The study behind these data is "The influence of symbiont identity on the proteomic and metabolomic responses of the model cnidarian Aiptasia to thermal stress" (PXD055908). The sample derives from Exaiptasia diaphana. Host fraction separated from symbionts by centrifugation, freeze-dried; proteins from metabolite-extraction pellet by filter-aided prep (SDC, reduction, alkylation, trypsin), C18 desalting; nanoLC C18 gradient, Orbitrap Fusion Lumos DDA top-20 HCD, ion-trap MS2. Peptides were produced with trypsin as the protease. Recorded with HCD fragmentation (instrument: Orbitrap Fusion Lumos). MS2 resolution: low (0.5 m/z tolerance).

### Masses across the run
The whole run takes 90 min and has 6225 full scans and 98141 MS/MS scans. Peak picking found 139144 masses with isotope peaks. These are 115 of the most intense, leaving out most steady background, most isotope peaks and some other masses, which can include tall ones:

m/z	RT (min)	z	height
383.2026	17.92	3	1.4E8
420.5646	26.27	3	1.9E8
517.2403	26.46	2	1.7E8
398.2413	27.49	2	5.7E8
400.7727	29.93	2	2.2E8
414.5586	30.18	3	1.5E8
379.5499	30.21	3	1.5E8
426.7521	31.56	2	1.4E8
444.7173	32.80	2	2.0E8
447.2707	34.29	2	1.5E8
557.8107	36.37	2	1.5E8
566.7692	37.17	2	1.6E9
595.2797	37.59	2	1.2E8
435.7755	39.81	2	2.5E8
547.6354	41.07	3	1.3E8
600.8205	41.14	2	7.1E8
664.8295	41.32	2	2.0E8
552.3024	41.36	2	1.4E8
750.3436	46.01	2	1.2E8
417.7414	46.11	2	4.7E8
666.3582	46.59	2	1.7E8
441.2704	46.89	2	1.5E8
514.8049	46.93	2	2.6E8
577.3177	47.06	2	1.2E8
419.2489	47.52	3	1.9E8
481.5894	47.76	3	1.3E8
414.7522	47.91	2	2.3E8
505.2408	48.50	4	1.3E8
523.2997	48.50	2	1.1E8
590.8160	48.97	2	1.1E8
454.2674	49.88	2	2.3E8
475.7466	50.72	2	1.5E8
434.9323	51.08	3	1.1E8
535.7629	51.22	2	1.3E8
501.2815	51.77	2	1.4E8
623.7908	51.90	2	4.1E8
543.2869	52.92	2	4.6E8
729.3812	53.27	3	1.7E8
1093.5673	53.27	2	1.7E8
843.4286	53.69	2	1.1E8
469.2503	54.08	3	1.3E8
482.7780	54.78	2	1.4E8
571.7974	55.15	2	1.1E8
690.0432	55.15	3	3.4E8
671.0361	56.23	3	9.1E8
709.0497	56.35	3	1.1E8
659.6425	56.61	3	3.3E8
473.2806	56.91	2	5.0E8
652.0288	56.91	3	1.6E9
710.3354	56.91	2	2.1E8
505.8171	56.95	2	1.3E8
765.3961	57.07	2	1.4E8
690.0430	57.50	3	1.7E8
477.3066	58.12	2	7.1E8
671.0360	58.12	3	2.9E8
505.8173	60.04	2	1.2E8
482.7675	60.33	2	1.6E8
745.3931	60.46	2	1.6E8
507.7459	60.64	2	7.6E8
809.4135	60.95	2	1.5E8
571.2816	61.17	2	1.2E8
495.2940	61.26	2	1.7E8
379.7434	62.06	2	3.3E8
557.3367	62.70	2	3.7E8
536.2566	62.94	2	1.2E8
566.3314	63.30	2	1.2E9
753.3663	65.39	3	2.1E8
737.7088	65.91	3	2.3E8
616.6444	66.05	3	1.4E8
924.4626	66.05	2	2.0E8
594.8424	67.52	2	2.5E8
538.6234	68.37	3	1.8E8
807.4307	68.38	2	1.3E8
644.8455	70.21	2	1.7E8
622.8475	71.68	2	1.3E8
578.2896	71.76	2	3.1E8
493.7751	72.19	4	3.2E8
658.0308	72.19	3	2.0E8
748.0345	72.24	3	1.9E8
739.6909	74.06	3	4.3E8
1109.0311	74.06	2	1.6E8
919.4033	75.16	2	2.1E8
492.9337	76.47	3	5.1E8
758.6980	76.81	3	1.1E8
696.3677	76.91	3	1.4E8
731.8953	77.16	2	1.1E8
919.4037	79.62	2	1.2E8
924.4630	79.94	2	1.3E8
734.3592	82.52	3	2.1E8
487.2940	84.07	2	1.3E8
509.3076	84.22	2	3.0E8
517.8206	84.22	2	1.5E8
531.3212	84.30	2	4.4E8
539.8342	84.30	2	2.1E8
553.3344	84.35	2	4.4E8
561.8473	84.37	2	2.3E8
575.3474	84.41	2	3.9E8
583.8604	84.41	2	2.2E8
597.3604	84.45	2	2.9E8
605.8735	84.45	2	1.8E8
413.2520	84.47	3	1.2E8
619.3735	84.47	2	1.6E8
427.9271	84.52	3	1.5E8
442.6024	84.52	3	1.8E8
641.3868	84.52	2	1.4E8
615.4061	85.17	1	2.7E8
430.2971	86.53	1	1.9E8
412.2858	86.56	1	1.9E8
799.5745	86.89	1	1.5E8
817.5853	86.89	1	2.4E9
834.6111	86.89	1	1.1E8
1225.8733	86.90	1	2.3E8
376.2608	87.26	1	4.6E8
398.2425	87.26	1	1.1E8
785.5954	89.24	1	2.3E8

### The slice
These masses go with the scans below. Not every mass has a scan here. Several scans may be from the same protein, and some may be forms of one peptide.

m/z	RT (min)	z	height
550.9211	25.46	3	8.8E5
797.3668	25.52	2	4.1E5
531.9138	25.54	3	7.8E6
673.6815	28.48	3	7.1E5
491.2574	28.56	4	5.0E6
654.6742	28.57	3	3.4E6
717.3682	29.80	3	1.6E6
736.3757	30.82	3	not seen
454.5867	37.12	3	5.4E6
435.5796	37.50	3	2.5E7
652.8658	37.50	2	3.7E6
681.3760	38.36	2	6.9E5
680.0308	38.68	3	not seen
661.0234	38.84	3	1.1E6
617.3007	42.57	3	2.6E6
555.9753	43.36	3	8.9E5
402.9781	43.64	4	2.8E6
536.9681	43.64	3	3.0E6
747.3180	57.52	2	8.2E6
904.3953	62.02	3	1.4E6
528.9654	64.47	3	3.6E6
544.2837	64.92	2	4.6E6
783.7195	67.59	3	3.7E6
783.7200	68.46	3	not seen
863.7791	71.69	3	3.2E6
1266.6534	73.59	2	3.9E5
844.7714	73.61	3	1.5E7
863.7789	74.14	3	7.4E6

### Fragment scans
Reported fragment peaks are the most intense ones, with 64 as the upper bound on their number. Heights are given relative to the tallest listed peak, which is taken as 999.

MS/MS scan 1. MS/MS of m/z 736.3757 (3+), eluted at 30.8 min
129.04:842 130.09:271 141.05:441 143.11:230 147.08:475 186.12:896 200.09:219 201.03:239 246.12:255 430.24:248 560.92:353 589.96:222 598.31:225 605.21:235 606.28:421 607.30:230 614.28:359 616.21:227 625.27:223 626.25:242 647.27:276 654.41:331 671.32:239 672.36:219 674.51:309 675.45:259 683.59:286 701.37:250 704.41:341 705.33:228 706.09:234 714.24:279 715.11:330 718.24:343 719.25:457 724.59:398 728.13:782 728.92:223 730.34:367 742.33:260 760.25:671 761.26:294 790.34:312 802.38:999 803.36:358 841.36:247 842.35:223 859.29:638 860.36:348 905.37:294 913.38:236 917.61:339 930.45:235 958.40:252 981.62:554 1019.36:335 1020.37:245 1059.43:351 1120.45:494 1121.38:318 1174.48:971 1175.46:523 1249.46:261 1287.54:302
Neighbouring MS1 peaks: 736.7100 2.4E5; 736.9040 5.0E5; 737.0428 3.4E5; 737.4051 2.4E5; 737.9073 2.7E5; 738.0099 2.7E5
Hits:
1. STKGD[Carbamidomethyl]TLVVETNDGKEETVK, 30%
2. [Carbamidomethyl]-STKGDTLVVETNDGKEETVK, 25%
3. STK[Carbamidomethyl]GDTLVVETNDGKEETVK, 5%
Source protein: Myosin heavy chain (A0A913XA98), if the peptide is right
Assigned peaks for the first candidate: 129.04 -> y1-H2O+; 147.08 -> y1+; 246.12 -> y2+; 430.24 -> b8++; 560.92 -> y10++; 605.21 -> y5+; 616.21 -> y11-H2O++; 625.27 -> y11++; 647.27 -> b6+; 674.51 -> y12++; 724.59 -> y13++; 730.34 -> p-H2O+++; 742.33 -> b7-H2O+; 760.25 -> b7+; 761.26 -> b7+ isotope; 790.34 -> y7+; 802.38 -> b15++; 841.36 -> b8-H2O+; 859.29 -> b8+; 860.36 -> b8+ isotope; 905.37 -> y8+; 917.61 -> y16++; 930.45 -> a9+; 958.40 -> b9+; 981.62 -> b18++; 1019.36 -> y9+; 1020.37 -> y9+ isotope; 1120.45 -> y10+; 1121.38 -> y10+ isotope; 1249.46 -> y11+

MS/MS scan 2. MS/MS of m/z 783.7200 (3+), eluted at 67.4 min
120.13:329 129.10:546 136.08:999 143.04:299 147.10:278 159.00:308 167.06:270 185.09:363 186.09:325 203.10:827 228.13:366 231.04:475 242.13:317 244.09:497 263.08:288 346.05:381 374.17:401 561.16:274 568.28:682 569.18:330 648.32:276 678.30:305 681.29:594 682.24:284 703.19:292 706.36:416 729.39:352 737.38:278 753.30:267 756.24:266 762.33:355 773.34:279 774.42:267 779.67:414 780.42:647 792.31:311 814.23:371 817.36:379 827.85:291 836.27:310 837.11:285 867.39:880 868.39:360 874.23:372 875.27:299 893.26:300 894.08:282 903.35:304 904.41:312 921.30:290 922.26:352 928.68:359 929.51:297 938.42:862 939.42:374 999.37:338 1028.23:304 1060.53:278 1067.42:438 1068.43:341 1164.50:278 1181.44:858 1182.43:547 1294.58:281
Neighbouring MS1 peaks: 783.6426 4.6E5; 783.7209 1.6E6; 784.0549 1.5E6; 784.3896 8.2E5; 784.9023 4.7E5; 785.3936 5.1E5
Hits:
1. TEDM[Oxidation]ANLTYLNEASVIH[Carbamidomethyl]NLK, 75%
Source protein: Myosin heavy chain (A0A913XA98), if the peptide is right
Assigned peaks: 136.08 -> imm(Y); 147.10 -> y1+; 203.10 -> a2+; 231.04 -> b2+; 242.13 -> y2-H2O+; 346.05 -> b3+; 374.17 -> y3+; 568.28 -> y4+; 569.18 -> y4+ isotope; 648.32 -> y11++; 678.30 -> b6+; 681.29 -> y5+; 682.24 -> y5+ isotope; 706.36 -> b12++; 729.39 -> y12++; 779.67 -> y13++; 780.42 -> y6+; 827.85 -> y14-NH3++ or y14-H2O++; 836.27 -> y14++; 867.39 -> y7+; 868.39 -> y7+ isotope; 874.23 -> b8-H2O+; 893.26 -> y15++; 938.42 -> y8+; 939.42 -> y8+ isotope; 1067.42 -> y9+; 1068.43 -> y9+ isotope; 1164.50 -> y10-NH3+; 1181.44 -> y10+; 1182.43 -> y10+ isotope; 1294.58 -> y11+

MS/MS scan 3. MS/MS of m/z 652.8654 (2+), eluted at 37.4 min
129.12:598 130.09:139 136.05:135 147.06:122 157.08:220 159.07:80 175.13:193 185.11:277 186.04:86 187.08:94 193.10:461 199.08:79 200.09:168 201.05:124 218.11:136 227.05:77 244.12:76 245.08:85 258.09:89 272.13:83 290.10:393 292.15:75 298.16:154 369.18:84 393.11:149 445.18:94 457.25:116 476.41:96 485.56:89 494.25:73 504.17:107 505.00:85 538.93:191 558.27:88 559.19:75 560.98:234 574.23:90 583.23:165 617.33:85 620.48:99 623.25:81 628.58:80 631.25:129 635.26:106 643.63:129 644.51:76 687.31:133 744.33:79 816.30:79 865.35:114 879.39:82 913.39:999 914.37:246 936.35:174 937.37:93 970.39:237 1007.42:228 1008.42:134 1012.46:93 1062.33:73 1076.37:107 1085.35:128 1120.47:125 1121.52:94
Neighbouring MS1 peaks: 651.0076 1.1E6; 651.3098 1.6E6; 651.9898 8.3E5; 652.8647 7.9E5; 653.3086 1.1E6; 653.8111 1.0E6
Hits:
1. ALLAANKEFEAK, 99%
Source protein: Myosin heavy chain (A0A913XA98)
Assigned peaks: 129.12 -> y1-H2O+; 147.06 -> y1+; 157.08 -> a2+; 185.11 -> b2+; 200.09 -> y2-H2O+; 218.11 -> y2+; 298.16 -> b3+; 369.18 -> b4+; 494.25 -> y4+; 504.17 -> y9++; 560.98 -> y10++; 617.33 -> y11++; 623.25 -> y5+; 865.35 -> y7+; 936.35 -> y8+; 937.37 -> y8+ isotope; 1007.42 -> y9+; 1008.42 -> y9+ isotope; 1120.47 -> y10+; 1121.52 -> y10+ isotope

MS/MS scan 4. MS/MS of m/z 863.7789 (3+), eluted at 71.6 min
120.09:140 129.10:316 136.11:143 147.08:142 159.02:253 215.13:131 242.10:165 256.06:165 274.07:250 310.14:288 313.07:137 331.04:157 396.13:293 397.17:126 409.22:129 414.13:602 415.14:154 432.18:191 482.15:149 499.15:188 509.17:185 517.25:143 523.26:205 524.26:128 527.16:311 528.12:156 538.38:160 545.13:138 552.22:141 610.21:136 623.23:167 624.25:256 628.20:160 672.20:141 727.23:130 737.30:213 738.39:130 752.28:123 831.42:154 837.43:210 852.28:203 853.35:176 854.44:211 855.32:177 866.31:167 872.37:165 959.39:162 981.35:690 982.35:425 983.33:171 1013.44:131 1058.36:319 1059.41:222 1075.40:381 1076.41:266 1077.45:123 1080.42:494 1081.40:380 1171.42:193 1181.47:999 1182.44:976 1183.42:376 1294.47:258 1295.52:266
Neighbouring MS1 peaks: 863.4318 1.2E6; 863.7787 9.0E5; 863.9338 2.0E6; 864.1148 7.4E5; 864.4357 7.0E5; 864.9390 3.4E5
Hits:
1. KSGGSLE[Carbamidomethyl]DQVIQTNPILEAYGNAK, 15%
2. KSGGSLED[Carbamidomethyl]QVIQTNPILEAYGNAK, 15%
3. [Carbamidomethyl]-KSGGSLEDQVIQTNPILEAYGNAK, 5%
Source protein: Myosin heavy chain (A0A913XA98), if the peptide is right
Assigned peaks for the first candidate: 129.10 -> y1-H2O+; 136.11 -> imm(Y); 147.08 -> y1+; 256.06 -> b3-NH3+; 313.07 -> b4-NH3+; 538.38 -> y10++; 552.22 -> y5+; 623.23 -> y6+; 752.28 -> y7+; 831.42 -> b8+; 959.39 -> b9+; 1058.36 -> b10+; 1059.41 -> b10+ isotope; 1075.40 -> y10+; 1076.41 -> y10+ isotope

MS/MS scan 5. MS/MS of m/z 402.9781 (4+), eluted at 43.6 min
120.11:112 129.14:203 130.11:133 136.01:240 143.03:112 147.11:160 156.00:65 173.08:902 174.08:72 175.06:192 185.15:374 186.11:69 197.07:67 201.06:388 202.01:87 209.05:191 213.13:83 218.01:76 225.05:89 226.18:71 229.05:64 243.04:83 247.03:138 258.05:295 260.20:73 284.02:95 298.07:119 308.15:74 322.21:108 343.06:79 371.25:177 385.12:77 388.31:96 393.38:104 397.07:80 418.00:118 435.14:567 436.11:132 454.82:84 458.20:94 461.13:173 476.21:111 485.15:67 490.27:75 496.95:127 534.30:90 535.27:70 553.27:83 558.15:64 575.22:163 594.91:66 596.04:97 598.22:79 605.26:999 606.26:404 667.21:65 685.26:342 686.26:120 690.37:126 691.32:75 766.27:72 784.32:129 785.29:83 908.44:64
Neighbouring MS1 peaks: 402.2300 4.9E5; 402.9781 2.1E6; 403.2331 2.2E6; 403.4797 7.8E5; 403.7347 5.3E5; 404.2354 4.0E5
Hits:
1. VIQYLAHVSGGLSHK, 99%
Source protein: Myosin heavy chain (A0A913XA98)
Assigned peaks: 129.14 -> y1-H2O+; 136.01 -> imm(Y); 147.11 -> y1+; 185.15 -> a2+; 213.13 -> b2+; 284.02 -> y2+; 343.06 -> y7++; 371.25 -> y3+; 461.13 -> y9++; 476.21 -> a4+; 496.95 -> y10++; 553.27 -> y11++; 598.22 -> y6+; 685.26 -> y7+; 686.26 -> y7+ isotope; 784.32 -> y8+; 785.29 -> y8+ isotope

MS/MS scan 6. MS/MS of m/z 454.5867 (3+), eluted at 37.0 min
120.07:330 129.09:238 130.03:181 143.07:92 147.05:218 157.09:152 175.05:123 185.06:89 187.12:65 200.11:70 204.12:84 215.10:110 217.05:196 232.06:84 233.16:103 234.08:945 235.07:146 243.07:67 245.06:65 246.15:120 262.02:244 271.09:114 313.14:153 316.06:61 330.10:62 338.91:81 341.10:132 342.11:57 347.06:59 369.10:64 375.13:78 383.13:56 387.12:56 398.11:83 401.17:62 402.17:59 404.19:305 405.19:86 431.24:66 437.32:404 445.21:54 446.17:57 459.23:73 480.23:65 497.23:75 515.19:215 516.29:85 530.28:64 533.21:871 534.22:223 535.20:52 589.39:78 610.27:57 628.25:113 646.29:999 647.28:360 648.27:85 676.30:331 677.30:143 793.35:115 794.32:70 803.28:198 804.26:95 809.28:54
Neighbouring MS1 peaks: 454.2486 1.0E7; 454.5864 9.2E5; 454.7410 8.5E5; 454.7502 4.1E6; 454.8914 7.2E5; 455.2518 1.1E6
Against scan 3, this peptide measures about 57.02 Da heavier. Recurring here: that scan's b2+, b4+ and y1+. Shifted by that mass, divided by the ion's charge: scan 3's y10++ to 589.39, y11++ to 646.29.
Hits:
1. ALLAANKEFE[Carbamidomethyl]AK, 65%
2. ALLAANKE[Carbamidomethyl]FEAK, 10%
Source protein: Myosin heavy chain (A0A913XA98), if the peptide is right
Assigned peaks for the first candidate: 120.07 -> imm(F); 129.09 -> y1-H2O+; 147.05 -> y1+; 157.09 -> a2+; 185.06 -> b2+; 200.11 -> y2-H2O+; 369.10 -> b4+; 404.19 -> y3+; 405.19 -> y3+ isotope; 497.23 -> y8++; 533.21 -> y9++; 589.39 -> y10++; 646.29 -> y11++

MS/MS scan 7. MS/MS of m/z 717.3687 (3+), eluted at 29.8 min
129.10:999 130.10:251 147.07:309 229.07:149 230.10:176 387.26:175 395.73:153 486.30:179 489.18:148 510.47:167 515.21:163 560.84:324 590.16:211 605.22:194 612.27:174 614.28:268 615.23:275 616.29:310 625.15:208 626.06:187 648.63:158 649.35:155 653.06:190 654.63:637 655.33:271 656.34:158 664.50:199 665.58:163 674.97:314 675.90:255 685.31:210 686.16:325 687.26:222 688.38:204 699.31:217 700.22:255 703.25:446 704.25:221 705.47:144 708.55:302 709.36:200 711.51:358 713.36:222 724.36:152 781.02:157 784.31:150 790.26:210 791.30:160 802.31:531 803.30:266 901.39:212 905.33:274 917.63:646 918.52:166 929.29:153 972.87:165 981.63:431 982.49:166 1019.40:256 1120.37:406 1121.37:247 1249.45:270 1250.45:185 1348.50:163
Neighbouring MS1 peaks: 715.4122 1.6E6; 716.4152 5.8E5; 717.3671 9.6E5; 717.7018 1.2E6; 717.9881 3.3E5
Hits:
1. STKGDTLVVETNDGKEETVK, 99%
Source protein: Myosin heavy chain (A0A913XA98)
Assigned peaks: 147.07 -> y1+; 229.07 -> y2-NH3+; 395.73 -> y7++; 489.18 -> b5+; 560.84 -> y10++; 590.16 -> b6+; 605.22 -> y5+; 614.28 -> b12-H2O++; 616.29 -> y11-H2O++; 625.15 -> y11++; 654.63 -> y18+++; 674.97 -> y12++; 685.31 -> b7-H2O+; 700.22 -> b14-H2O++; 703.25 -> b7+; 704.25 -> b7+ isotope; 711.51 -> p-H2O+++; 724.36 -> y13++; 781.02 -> y14++; 784.31 -> b8-H2O+; 790.26 -> y7+; 802.31 -> b8+; 803.30 -> b8+ isotope; 901.39 -> b9+; 905.33 -> y8+; 917.63 -> y17++; 981.63 -> y18++; 1019.40 -> y9+; 1120.37 -> y10+; 1121.37 -> y10+ isotope; 1249.45 -> y11+; 1250.45 -> y11+ isotope; 1348.50 -> y12+

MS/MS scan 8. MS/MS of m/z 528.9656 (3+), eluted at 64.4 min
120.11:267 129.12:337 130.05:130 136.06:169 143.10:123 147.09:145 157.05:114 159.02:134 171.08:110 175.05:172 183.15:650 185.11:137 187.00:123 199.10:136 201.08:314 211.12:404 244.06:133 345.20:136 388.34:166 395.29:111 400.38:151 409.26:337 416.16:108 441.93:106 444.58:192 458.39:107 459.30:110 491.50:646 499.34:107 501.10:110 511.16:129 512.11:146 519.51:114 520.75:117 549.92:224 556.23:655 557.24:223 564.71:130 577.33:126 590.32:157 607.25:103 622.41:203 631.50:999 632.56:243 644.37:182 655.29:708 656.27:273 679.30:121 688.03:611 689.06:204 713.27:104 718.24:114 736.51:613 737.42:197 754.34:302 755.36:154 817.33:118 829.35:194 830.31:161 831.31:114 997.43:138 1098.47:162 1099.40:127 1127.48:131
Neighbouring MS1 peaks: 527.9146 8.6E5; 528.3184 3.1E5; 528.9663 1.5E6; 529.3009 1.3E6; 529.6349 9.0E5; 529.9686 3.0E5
Hits:
1. LPIYTDKVVFAYR, 99%
Source protein: Myosin heavy chain (A0A913XA98)
Assigned peaks: 120.11 -> imm(F); 136.06 -> imm(Y); 157.05 -> y1-H2O+; 175.05 -> y1+; 183.15 -> a2+; 211.12 -> b2+; 409.26 -> y3+; 416.16 -> b7++; 441.93 -> y7++; 491.50 -> y12+++; 499.34 -> y8++; 549.92 -> y9++; 556.23 -> y4+; 557.24 -> y4+ isotope; 622.41 -> y10-H2O++; 631.50 -> y10++; 655.29 -> y5+; 656.27 -> y5+ isotope; 688.03 -> y11++; 736.51 -> y12++; 754.34 -> y6+; 755.36 -> y6+ isotope; 997.43 -> y8+; 1098.47 -> y9+; 1099.40 -> y9+ isotope

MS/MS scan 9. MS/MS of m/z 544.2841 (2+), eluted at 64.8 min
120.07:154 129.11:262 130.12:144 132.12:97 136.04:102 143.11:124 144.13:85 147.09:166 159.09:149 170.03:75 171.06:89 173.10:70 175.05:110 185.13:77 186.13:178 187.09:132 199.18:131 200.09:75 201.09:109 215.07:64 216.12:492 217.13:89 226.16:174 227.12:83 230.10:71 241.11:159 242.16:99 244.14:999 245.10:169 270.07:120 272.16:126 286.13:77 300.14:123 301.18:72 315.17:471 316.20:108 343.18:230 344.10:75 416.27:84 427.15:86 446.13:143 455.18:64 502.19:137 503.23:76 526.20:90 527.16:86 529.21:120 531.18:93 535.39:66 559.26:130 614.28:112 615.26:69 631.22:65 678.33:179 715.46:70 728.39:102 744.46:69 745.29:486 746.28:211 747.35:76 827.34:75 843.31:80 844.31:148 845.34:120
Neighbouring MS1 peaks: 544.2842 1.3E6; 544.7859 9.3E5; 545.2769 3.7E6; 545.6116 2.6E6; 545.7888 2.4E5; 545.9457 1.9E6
Hits:
1. [Carbamidomethyl]-WVWISDPK, 60%
Source protein: Myosin heavy chain (A0A913XA98), if the peptide is right
Assigned peaks: 129.11 -> y1-H2O+; 147.09 -> y1+; 159.09 -> imm(W); 216.12 -> a1+; 226.16 -> y2-H2O+; 244.14 -> y2+; 315.17 -> a2+; 343.18 -> b2+; 446.13 -> y4+; 529.21 -> b3+; 535.39 -> p-H2O++; 559.26 -> y5+; 614.28 -> a4+; 745.29 -> y6+; 746.28 -> y6+ isotope; 844.31 -> b6+

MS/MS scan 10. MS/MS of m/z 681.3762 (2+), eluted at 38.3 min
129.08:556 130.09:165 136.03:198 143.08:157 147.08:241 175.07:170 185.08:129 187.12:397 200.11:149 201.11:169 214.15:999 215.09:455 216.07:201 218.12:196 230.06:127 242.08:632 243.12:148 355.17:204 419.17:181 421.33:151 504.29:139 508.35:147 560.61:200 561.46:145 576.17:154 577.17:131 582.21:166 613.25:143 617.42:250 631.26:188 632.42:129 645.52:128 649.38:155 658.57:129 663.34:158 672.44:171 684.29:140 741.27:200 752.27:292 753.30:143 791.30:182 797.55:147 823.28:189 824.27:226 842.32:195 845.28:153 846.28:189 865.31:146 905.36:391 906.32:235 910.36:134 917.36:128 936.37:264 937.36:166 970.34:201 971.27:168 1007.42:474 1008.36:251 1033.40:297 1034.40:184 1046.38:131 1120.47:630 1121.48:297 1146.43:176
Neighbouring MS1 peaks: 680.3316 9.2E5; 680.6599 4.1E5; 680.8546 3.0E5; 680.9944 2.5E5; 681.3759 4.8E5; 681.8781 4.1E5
Compared with scan 3, the neutral mass is about 57.02 Da heavier. The peaks in common include scan 3's y1+, y2+, y7+, y8+, y9+, y9++, y10+ and y11++. Shifted by that mass: that scan's b2+ to 242.08, b3+ to 355.17.
Hits:
1. [Carbamidomethyl]-ALLAANKEFEAK, 60%
Source protein: Myosin heavy chain (A0A913XA98), if the peptide is right
Assigned peaks: 129.08 -> b1+ or y1-H2O+; 147.08 -> y1+; 200.11 -> y2-H2O+; 201.11 -> y2-NH3+; 214.15 -> a2+; 218.12 -> y2+; 242.08 -> b2+; 355.17 -> b3+; 504.29 -> y9++; 617.42 -> y11++; 672.44 -> p-H2O++; 865.31 -> y7+; 936.37 -> y8+; 937.36 -> y8+ isotope; 1007.42 -> y9+; 1008.36 -> y9+ isotope; 1120.47 -> y10+; 1121.48 -> y10+ isotope

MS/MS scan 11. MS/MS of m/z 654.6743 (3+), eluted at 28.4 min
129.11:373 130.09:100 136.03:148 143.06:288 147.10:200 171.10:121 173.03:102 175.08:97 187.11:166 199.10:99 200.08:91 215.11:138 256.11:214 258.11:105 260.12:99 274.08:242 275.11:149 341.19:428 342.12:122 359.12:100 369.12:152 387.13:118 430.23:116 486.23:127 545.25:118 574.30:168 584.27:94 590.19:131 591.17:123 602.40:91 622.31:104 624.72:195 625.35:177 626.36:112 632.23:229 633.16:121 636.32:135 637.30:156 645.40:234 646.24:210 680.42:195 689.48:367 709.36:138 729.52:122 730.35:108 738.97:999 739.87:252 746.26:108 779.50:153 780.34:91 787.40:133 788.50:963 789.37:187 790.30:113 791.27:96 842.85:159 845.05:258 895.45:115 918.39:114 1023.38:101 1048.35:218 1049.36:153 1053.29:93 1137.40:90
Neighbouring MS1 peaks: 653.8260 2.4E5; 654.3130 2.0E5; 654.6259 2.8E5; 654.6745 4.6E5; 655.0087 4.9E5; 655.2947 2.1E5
Hits:
1. GDTLVVETNDGKEETVKK, 99%
Source protein: Myosin heavy chain (A0A913XA98)
Assigned peaks: 129.11 -> y1-H2O+; 147.10 -> y1+; 173.03 -> b2+; 256.11 -> b3-H2O+; 274.08 -> b3+; 369.12 -> b4-H2O+; 387.13 -> b4+; 486.23 -> b5+; 574.30 -> y10++; 624.72 -> y11++; 689.48 -> y12++; 738.97 -> y13++; 788.50 -> y14++; 895.45 -> y16++; 918.39 -> y8+

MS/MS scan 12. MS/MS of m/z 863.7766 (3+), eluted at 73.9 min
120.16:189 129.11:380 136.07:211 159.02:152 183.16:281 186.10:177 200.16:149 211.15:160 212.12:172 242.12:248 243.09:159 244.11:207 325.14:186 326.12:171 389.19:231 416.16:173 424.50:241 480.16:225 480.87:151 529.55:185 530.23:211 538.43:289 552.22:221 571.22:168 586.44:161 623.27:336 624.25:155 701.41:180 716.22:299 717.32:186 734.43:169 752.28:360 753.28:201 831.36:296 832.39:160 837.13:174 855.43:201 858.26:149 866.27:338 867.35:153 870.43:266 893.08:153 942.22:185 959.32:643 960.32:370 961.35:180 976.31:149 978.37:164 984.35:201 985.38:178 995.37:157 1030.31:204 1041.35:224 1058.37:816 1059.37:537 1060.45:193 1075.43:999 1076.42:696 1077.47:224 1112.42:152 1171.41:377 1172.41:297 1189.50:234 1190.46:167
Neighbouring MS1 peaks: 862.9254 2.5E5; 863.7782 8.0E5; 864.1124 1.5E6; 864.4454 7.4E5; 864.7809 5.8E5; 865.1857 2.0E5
Hits:
1. KSGGSLE[Carbamidomethyl]DQVIQTNPILEAYGNAK, 65%
2. KSGGSLED[Carbamidomethyl]QVIQTNPILEAYGNAK, 15%
3. [Carbamidomethyl]-KSGGSLEDQVIQTNPILEAYGNAK, 5%
Source protein: Myosin heavy chain (A0A913XA98)
Assigned peaks for the first candidate: 136.07 -> imm(Y); 389.19 -> y4+; 416.16 -> b8++; 480.16 -> b9++; 530.23 -> b6+; 552.22 -> y5+; 586.44 -> b11++; 623.27 -> y6+; 624.25 -> y6+ isotope; 716.22 -> b7+; 752.28 -> y7+; 753.28 -> y7+ isotope; 831.36 -> b8+; 832.39 -> b8+ isotope; 959.32 -> b9+; 960.32 -> b9+ isotope; 978.37 -> y9+; 984.35 -> b18++; 1030.31 -> y18++ or a10+; 1041.35 -> b10-NH3+; 1058.37 -> b10+; 1059.37 -> b10+ isotope; 1075.43 -> y10+; 1076.42 -> y10+ isotope; 1171.41 -> b11+; 1172.41 -> b11+ isotope; 1189.50 -> y11+; 1190.46 -> y11+ isotope

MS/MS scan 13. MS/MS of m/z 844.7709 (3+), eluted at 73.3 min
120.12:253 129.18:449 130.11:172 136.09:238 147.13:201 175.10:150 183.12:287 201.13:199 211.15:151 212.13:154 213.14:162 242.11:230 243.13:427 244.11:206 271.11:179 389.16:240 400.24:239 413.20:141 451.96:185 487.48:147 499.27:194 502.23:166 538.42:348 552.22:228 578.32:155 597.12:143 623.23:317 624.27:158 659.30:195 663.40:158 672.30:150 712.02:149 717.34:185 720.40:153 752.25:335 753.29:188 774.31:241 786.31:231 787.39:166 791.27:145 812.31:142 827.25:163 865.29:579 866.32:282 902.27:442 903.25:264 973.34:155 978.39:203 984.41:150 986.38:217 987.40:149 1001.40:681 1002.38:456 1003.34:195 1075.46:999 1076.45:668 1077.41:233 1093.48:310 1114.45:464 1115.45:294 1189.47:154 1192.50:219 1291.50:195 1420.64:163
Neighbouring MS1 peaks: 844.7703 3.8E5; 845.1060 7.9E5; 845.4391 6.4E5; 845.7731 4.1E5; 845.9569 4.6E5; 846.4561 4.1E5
Hits:
1. KSGGSLEDQVIQTNPILEAYGNAK, 99%
Source protein: Myosin heavy chain (A0A913XA98)
Assigned peaks: 136.09 -> imm(Y); 147.13 -> y1+; 389.16 -> y4+; 502.23 -> a6+; 538.42 -> y10++; 552.22 -> y5+; 623.23 -> y6+; 624.27 -> y6+ isotope; 659.30 -> b7+; 663.40 -> b13-H2O++; 672.30 -> b13++; 720.40 -> b14-H2O++; 752.25 -> y7+; 753.29 -> y7+ isotope; 774.31 -> b8+; 865.29 -> y8+; 866.32 -> y8+ isotope; 902.27 -> b9+; 903.25 -> b9+ isotope; 978.39 -> y9+; 984.41 -> b10-NH3+; 1001.40 -> b10+; 1002.38 -> b10+ isotope; 1075.46 -> y10+; 1076.45 -> y10+ isotope; 1114.45 -> b11+; 1115.45 -> b11+ isotope; 1189.47 -> y11+

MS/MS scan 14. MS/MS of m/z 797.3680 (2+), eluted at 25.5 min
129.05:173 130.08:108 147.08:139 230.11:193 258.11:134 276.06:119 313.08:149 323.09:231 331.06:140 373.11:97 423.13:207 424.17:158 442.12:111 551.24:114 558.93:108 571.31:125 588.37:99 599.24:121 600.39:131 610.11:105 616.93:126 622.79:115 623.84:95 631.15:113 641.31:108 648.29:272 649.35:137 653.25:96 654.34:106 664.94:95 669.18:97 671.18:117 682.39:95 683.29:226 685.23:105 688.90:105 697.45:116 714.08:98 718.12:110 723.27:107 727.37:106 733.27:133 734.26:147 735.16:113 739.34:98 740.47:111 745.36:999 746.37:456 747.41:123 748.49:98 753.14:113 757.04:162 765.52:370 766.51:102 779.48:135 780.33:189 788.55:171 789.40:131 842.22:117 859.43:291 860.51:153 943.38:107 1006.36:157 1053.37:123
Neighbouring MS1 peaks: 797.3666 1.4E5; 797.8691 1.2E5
Hits:
1. DNTEQM[Oxidation]NPPKFEK, 99%
Source protein: Myosin heavy chain (A0A913XA98)
Assigned peaks: 129.05 -> y1-H2O+; 147.08 -> y1+; 230.11 -> b2+; 258.11 -> y2-H2O+; 276.06 -> y2+; 313.08 -> b3-H2O+; 331.06 -> b3+; 373.11 -> y6++; 423.13 -> y3+; 442.12 -> b4-H2O+; 551.24 -> y4+; 648.29 -> y5+; 649.35 -> y5+ isotope; 727.37 -> y6-H2O+; 745.36 -> y6+; 746.37 -> y6+ isotope; 788.55 -> p-H2O++; 859.43 -> y7+; 860.51 -> y7+ isotope; 1006.36 -> y8+

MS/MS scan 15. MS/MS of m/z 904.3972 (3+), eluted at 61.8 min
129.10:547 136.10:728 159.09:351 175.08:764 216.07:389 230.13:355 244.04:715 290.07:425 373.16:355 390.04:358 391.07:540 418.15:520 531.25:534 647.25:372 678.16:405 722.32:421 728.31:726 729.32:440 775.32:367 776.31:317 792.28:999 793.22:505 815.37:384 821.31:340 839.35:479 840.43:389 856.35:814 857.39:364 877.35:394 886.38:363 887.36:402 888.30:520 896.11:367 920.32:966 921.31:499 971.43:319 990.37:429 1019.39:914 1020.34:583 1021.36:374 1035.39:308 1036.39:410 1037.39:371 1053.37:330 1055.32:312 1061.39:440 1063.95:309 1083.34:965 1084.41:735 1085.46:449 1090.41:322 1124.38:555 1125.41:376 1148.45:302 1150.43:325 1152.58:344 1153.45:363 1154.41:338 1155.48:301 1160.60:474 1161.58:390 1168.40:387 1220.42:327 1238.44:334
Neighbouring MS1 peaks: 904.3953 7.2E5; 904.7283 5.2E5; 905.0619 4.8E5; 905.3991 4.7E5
Hits:
1. NEM[Oxidation]PPHVFSIC[Carbamidomethyl]DNAYQNM[Oxidation]LQDR, 99%
Source protein: Myosin heavy chain (A0A913XA98)
Assigned peaks: 136.10 -> imm(Y); 175.08 -> y1+; 216.07 -> a2+; 244.04 -> b2+; 290.07 -> y2+; 391.07 -> b3+; 418.15 -> y3+; 531.25 -> y4+; 678.16 -> y5+; 722.32 -> b12++ or b6+; 792.28 -> y6+; 793.22 -> y6+ isotope; 821.31 -> b7+; 920.32 -> y7+; 921.31 -> y7+ isotope; 1055.32 -> b9+; 1063.95 -> y17++; 1083.34 -> y8+; 1084.41 -> y8+ isotope; 1168.40 -> b10+

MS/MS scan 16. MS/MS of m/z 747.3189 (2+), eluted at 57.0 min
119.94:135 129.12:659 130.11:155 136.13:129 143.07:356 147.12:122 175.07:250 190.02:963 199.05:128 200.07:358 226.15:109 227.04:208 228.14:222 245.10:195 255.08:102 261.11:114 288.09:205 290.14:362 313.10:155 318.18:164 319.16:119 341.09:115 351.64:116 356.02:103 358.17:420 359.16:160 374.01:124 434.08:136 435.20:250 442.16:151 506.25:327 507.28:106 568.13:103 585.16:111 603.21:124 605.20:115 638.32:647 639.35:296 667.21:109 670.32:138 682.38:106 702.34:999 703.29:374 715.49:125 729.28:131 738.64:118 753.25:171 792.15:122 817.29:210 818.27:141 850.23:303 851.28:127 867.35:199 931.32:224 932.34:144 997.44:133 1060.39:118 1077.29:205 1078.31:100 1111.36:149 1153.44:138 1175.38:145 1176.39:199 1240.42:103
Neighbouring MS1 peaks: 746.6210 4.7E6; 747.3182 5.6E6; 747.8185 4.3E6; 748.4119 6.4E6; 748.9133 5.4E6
Hits:
1. [Acetyl]-M[Oxidation]EDENDPVAM[Oxidation]LR, 99%
Source protein: Myosin heavy chain (A0A913XA98)
Assigned peaks: 175.07 -> y1+; 190.02 -> b1+; 288.09 -> y2+; 351.64 -> y6++; 434.08 -> b3+; 435.20 -> y3+; 506.25 -> y4+; 507.28 -> y4+ isotope; 605.20 -> y5+; 702.34 -> y6+; 703.29 -> y6+ isotope; 792.15 -> b6+; 817.29 -> y7+; 818.27 -> y7+ isotope; 931.32 -> y8+; 932.34 -> y8+ isotope; 1060.39 -> y9+; 1175.38 -> y10+

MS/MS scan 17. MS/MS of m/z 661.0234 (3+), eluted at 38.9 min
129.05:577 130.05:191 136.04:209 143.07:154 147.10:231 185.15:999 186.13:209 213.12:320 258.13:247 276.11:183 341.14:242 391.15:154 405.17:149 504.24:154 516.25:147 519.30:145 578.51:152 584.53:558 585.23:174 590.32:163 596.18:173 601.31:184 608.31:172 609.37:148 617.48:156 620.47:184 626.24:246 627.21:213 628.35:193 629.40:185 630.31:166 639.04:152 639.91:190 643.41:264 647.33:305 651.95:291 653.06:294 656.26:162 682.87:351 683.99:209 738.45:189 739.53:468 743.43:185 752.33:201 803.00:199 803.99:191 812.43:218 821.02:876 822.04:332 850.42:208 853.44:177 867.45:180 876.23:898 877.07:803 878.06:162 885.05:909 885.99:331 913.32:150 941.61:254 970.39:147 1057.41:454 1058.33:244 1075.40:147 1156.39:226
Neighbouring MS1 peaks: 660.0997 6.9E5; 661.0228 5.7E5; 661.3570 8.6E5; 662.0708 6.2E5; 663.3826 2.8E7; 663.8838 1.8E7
Relative to scan 5, the neutral mass is about 372.17 Da heavier. The peaks in common include scan 5's b2+ and y1+. Moved by the same mass: scan 5's y2+ to 656.26 (y5+ here), y3+ to 743.43 (y6+ here), y6+ to 970.39 (y9+ here), y7+ to 1057.41 (y10+ here), y8+ to 1156.39 (y11+ here).
Hits:
1. VIQYLAHVSGGLSHKDEK, 99%
Source protein: Myosin heavy chain (A0A913XA98)
Assigned peaks: 129.05 -> y1-H2O+; 136.04 -> imm(Y); 147.10 -> y1+; 185.15 -> a2+; 213.12 -> b2+; 258.13 -> y2-H2O+; 276.11 -> y2+; 341.14 -> b3+; 391.15 -> y3+; 504.24 -> b4+; 519.30 -> y4+; 647.33 -> y12++; 656.26 -> y5+; 682.87 -> y13++; 739.53 -> y14++; 743.43 -> y6+; 821.02 -> y15++; 853.44 -> b16++; 885.05 -> y16++; 913.32 -> y8+; 941.61 -> y17++; 970.39 -> y9+; 1057.41 -> y10+; 1058.33 -> y10+ isotope; 1156.39 -> y11+

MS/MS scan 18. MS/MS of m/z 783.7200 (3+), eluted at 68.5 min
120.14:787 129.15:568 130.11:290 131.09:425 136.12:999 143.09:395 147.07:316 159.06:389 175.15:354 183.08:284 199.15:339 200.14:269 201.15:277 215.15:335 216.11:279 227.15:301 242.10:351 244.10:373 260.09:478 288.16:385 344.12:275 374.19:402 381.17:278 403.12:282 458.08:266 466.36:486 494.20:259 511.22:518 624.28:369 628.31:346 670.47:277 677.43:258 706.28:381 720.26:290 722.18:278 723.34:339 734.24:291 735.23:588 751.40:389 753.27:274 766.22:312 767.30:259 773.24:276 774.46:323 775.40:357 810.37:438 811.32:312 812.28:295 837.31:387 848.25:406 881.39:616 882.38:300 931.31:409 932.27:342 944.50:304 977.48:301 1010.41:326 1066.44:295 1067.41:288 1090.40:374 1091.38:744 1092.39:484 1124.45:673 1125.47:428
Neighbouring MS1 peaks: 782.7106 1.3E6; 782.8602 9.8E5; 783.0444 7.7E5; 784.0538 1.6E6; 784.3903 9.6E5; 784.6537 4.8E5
Hits:
1. [Carbamidomethyl]-TEDM[Oxidation]ANLTYLNEASVIHNLK, 70%
2. TE[Carbamidomethyl]DM[Oxidation]ANLTYLNEASVIHNLK, 5%
Source protein: Myosin heavy chain (A0A913XA98), if the peptide is right
Assigned peaks for the first candidate: 131.09 -> a1+; 136.12 -> imm(Y); 147.07 -> y1+; 159.06 -> b1+; 242.10 -> y2-H2O+; 260.09 -> y2+ or a2+; 288.16 -> b2+; 374.19 -> y3+; 403.12 -> b3+; 494.20 -> y4-NH3+; 511.22 -> y4+; 624.28 -> y5+; 670.47 -> b11++; 723.34 -> y6+; 735.23 -> b6+; 751.40 -> y13++; 810.37 -> y7+; 848.25 -> b7+; 881.39 -> y8+; 882.38 -> y8+ isotope; 931.31 -> b8-H2O+; 1010.41 -> y9+; 1124.45 -> y10+; 1125.47 -> y10+ isotope

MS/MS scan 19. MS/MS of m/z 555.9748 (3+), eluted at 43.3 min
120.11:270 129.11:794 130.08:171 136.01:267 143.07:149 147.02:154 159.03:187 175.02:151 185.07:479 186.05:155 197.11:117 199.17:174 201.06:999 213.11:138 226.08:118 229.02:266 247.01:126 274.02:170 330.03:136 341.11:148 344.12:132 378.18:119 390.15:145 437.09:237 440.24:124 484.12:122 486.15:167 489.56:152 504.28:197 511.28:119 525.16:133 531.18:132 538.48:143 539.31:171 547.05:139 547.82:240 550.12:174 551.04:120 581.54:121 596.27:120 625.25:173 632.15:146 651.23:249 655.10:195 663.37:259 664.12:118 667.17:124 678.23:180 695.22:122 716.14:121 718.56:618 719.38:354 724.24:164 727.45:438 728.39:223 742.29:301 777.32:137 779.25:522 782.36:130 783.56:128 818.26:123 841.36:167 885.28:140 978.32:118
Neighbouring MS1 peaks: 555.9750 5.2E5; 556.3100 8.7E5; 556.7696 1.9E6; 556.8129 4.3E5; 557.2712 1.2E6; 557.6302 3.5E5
Hits: no reliable match

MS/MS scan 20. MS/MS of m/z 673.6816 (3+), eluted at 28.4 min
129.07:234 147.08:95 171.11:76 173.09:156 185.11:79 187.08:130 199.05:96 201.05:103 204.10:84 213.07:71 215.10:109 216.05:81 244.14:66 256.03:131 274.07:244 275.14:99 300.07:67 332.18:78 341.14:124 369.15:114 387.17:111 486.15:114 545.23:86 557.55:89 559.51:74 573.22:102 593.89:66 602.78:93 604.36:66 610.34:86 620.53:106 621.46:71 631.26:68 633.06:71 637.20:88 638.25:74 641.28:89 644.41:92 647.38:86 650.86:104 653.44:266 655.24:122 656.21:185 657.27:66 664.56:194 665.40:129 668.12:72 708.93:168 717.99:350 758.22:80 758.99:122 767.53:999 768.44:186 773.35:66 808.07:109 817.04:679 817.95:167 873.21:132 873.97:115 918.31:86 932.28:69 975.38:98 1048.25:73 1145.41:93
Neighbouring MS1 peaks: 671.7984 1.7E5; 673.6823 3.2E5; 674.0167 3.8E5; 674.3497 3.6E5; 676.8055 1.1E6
Hits:
1. GDTLVVETNDGKE[Carbamidomethyl]ETVKK, 45%
2. GDTLVVETND[Carbamidomethyl]GKEETVKK, 10%
3. GDTLVVETNDGKEE[Carbamidomethyl]TVKK, 5%
4. GDTLVVETNDGK[Carbamidomethyl]EETVKK, 5%
Source protein: Myosin heavy chain (A0A913XA98), if the peptide is right
Assigned peaks for the first candidate: 129.07 -> y1-H2O+; 147.08 -> y1+; 173.09 -> b2+; 256.03 -> b3-H2O+; 274.07 -> b3+; 369.15 -> b4-H2O+; 387.17 -> b4+; 486.15 -> b5+; 593.89 -> y10-H2O++; 602.78 -> y10++; 604.36 -> y5+; 644.41 -> y11-H2O++; 653.44 -> y11++; 717.99 -> y12++; 767.53 -> y13++; 808.07 -> y14-H2O++; 817.04 -> y14++; 873.21 -> b16++ or y15++; 918.31 -> y7+; 975.38 -> y8+

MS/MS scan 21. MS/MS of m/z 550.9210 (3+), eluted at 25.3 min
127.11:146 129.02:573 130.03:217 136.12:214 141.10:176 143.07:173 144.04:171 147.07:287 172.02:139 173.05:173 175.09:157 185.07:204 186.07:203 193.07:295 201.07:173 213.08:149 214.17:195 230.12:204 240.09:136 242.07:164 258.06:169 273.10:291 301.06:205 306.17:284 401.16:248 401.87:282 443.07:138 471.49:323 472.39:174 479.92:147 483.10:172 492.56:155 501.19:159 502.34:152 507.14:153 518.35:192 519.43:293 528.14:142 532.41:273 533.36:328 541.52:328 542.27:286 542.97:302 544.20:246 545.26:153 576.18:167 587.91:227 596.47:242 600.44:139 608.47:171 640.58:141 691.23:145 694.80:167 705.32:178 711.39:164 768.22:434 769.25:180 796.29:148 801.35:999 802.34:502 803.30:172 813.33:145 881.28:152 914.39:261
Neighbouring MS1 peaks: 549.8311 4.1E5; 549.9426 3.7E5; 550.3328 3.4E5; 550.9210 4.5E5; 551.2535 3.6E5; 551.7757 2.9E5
Relative to scan 14, the neutral mass is about 57.02 Da heavier. Recurring here: scan 14's b2+ and y1+. Shifted by that mass, divided by the ion's charge: that scan's y4+ to 608.47, y5+ to 705.32, y6++ to 401.87.
Hits:
1. DNTEQM[Oxidation]NPPKFE[Carbamidomethyl]K, 60%
2. DNTEQM[Oxidation]NPPK[Carbamidomethyl]FEK, 10%
Source protein: Myosin heavy chain (A0A913XA98), if the peptide is right
Assigned peaks for the first candidate: 129.02 -> y1-H2O+; 147.07 -> y1+; 230.12 -> b2+; 401.87 -> y6++; 443.07 -> b4-NH3+; 532.41 -> y8++; 596.47 -> y9++; 608.47 -> y4+; 705.32 -> y5+; 711.39 -> y11++; 768.22 -> y12++

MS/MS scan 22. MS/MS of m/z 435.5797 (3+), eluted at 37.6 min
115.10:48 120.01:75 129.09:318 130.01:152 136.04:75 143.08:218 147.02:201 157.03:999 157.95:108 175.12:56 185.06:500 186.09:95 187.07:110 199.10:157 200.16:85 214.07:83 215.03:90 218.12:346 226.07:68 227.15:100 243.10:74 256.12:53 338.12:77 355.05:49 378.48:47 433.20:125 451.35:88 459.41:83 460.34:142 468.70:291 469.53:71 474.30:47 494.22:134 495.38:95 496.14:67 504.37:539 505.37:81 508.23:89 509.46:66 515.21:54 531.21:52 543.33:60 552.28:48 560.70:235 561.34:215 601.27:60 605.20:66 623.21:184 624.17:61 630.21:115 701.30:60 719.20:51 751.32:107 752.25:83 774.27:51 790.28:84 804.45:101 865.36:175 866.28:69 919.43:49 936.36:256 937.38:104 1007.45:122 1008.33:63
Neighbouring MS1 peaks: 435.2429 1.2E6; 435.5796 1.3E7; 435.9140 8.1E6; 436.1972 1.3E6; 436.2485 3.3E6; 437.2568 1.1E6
The same neutral mass as scan 3, at another charge and at about the same time. Shared peaks include scan 3's y2+, y4+, y5+, y7+, y8+, y9+, y9++ and y10++.
Hits:
1. ALLAANKEFEAK, 99%
Source protein: Myosin heavy chain (A0A913XA98)
Assigned peaks: 120.01 -> imm(F); 129.09 -> y1-H2O+; 147.02 -> y1+; 157.03 -> a2+; 185.06 -> b2+; 218.12 -> y2+; 433.20 -> y7++; 468.70 -> y8++; 494.22 -> y4+; 504.37 -> y9++; 560.70 -> y10++; 605.20 -> y5-H2O+; 623.21 -> y5+; 624.17 -> y5+ isotope; 751.32 -> y6+; 865.36 -> y7+; 866.28 -> y7+ isotope; 936.36 -> y8+; 937.38 -> y8+ isotope; 1007.45 -> y9+; 1008.33 -> y9+ isotope

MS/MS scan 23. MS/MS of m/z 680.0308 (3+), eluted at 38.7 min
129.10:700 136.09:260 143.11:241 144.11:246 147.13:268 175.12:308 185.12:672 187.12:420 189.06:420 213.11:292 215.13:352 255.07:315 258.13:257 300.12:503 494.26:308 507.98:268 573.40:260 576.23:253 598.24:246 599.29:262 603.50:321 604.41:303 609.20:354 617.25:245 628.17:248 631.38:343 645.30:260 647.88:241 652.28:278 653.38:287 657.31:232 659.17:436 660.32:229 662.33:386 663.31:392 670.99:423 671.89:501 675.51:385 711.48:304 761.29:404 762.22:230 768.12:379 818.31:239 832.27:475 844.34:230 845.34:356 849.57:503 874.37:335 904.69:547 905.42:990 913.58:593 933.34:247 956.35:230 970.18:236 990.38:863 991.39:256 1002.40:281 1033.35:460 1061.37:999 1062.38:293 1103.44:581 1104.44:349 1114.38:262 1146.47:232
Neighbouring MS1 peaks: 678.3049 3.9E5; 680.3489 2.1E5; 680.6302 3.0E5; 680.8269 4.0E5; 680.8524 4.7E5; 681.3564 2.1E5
Hits:
1. VIQYLAHVSGGLSHKD[Carbamidomethyl]EK, 40%
2. VIQYLAHVSGGLSH[Carbamidomethyl]KDEK, 15%
3. VIQYLAH[Carbamidomethyl]VSGGLSHKDEK, 5%
4. VIQYLAHVSGGLSHKDE[Carbamidomethyl]K, 5%
Source protein: Myosin heavy chain (A0A913XA98), if the peptide is right
Assigned peaks for the first candidate: 129.10 -> y1-H2O+; 136.09 -> imm(Y); 147.13 -> y1+; 185.12 -> a2+; 213.11 -> b2+; 258.13 -> y2-H2O+; 576.23 -> y4+; 599.29 -> b5-H2O+; 617.25 -> b5+; 663.31 -> b13++; 711.48 -> y13++; 768.12 -> y14++; 849.57 -> y15++; 913.58 -> y7+ or y16++; 970.18 -> y17++; 1114.38 -> y10+

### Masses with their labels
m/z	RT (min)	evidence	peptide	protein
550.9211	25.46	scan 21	DNTEQM[Oxidation]NPPKFE[Carbamidomethyl]K (uncertain)	Myosin heavy chain (A0A913XA98), if the peptide is right
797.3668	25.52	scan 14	DNTEQM[Oxidation]NPPKFEK	Myosin heavy chain (A0A913XA98)
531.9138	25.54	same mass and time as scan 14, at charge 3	DNTEQM[Oxidation]NPPKFEK	Myosin heavy chain (A0A913XA98)
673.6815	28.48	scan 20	GDTLVVETNDGKE[Carbamidomethyl]ETVKK (only a guess)	Myosin heavy chain (A0A913XA98), if the peptide is right
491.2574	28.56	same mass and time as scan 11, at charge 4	GDTLVVETNDGKEETVKK	Myosin heavy chain (A0A913XA98)
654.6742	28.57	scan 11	GDTLVVETNDGKEETVKK	Myosin heavy chain (A0A913XA98)
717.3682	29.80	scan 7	STKGDTLVVETNDGKEETVK	Myosin heavy chain (A0A913XA98)
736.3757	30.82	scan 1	STKGD[Carbamidomethyl]TLVVETNDGKEETVK (only a guess)	Myosin heavy chain (A0A913XA98), if the peptide is right
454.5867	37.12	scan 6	ALLAANKEFE[Carbamidomethyl]AK (uncertain)	Myosin heavy chain (A0A913XA98), if the peptide is right
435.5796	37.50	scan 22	ALLAANKEFEAK	Myosin heavy chain (A0A913XA98)
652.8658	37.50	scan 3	ALLAANKEFEAK	Myosin heavy chain (A0A913XA98)
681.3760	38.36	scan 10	[Carbamidomethyl]-ALLAANKEFEAK (uncertain)	Myosin heavy chain (A0A913XA98), if the peptide is right
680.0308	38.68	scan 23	VIQYLAHVSGGLSHKD[Carbamidomethyl]EK (only a guess)	Myosin heavy chain (A0A913XA98), if the peptide is right
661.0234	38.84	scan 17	VIQYLAHVSGGLSHKDEK	Myosin heavy chain (A0A913XA98)
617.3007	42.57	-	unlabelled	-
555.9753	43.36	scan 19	unlabelled	-
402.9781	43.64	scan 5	VIQYLAHVSGGLSHK	Myosin heavy chain (A0A913XA98)
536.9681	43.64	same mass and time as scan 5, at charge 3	VIQYLAHVSGGLSHK	Myosin heavy chain (A0A913XA98)
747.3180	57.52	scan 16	[Acetyl]-M[Oxidation]EDENDPVAM[Oxidation]LR	Myosin heavy chain (A0A913XA98)
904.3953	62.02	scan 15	NEM[Oxidation]PPHVFSIC[Carbamidomethyl]DNAYQNM[Oxidation]LQDR	Myosin heavy chain (A0A913XA98)
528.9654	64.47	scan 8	LPIYTDKVVFAYR	Myosin heavy chain (A0A913XA98)
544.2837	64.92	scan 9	[Carbamidomethyl]-WVWISDPK (uncertain)	Myosin heavy chain (A0A913XA98), if the peptide is right
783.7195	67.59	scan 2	TEDM[Oxidation]ANLTYLNEASVIH[Carbamidomethyl]NLK (uncertain)	Myosin heavy chain (A0A913XA98), if the peptide is right
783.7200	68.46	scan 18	[Carbamidomethyl]-TEDM[Oxidation]ANLTYLNEASVIHNLK (uncertain)	Myosin heavy chain (A0A913XA98), if the peptide is right
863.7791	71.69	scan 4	KSGGSLE[Carbamidomethyl]DQVIQTNPILEAYGNAK (only a guess)	Myosin heavy chain (A0A913XA98), if the peptide is right
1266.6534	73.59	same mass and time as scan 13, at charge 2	KSGGSLEDQVIQTNPILEAYGNAK	Myosin heavy chain (A0A913XA98)
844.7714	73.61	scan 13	KSGGSLEDQVIQTNPILEAYGNAK	Myosin heavy chain (A0A913XA98)
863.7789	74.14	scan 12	KSGGSLE[Carbamidomethyl]DQVIQTNPILEAYGNAK (site uncertain)	Myosin heavy chain (A0A913XA98)

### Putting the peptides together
- Scans 3, 5, 7, 8, 11, 12, 13, 14, 15, 16, 17 and 22: 10 peptides of Myosin heavy chain (A0A913XA98). These scans cover residues 1-12, 17-28, 47-80, 125-137, 142-163 and 185-226 of its 1944 residues. Scans 1, 2, 4, 6, 9, 10, 18, 20, 21 and 23 may belong here too.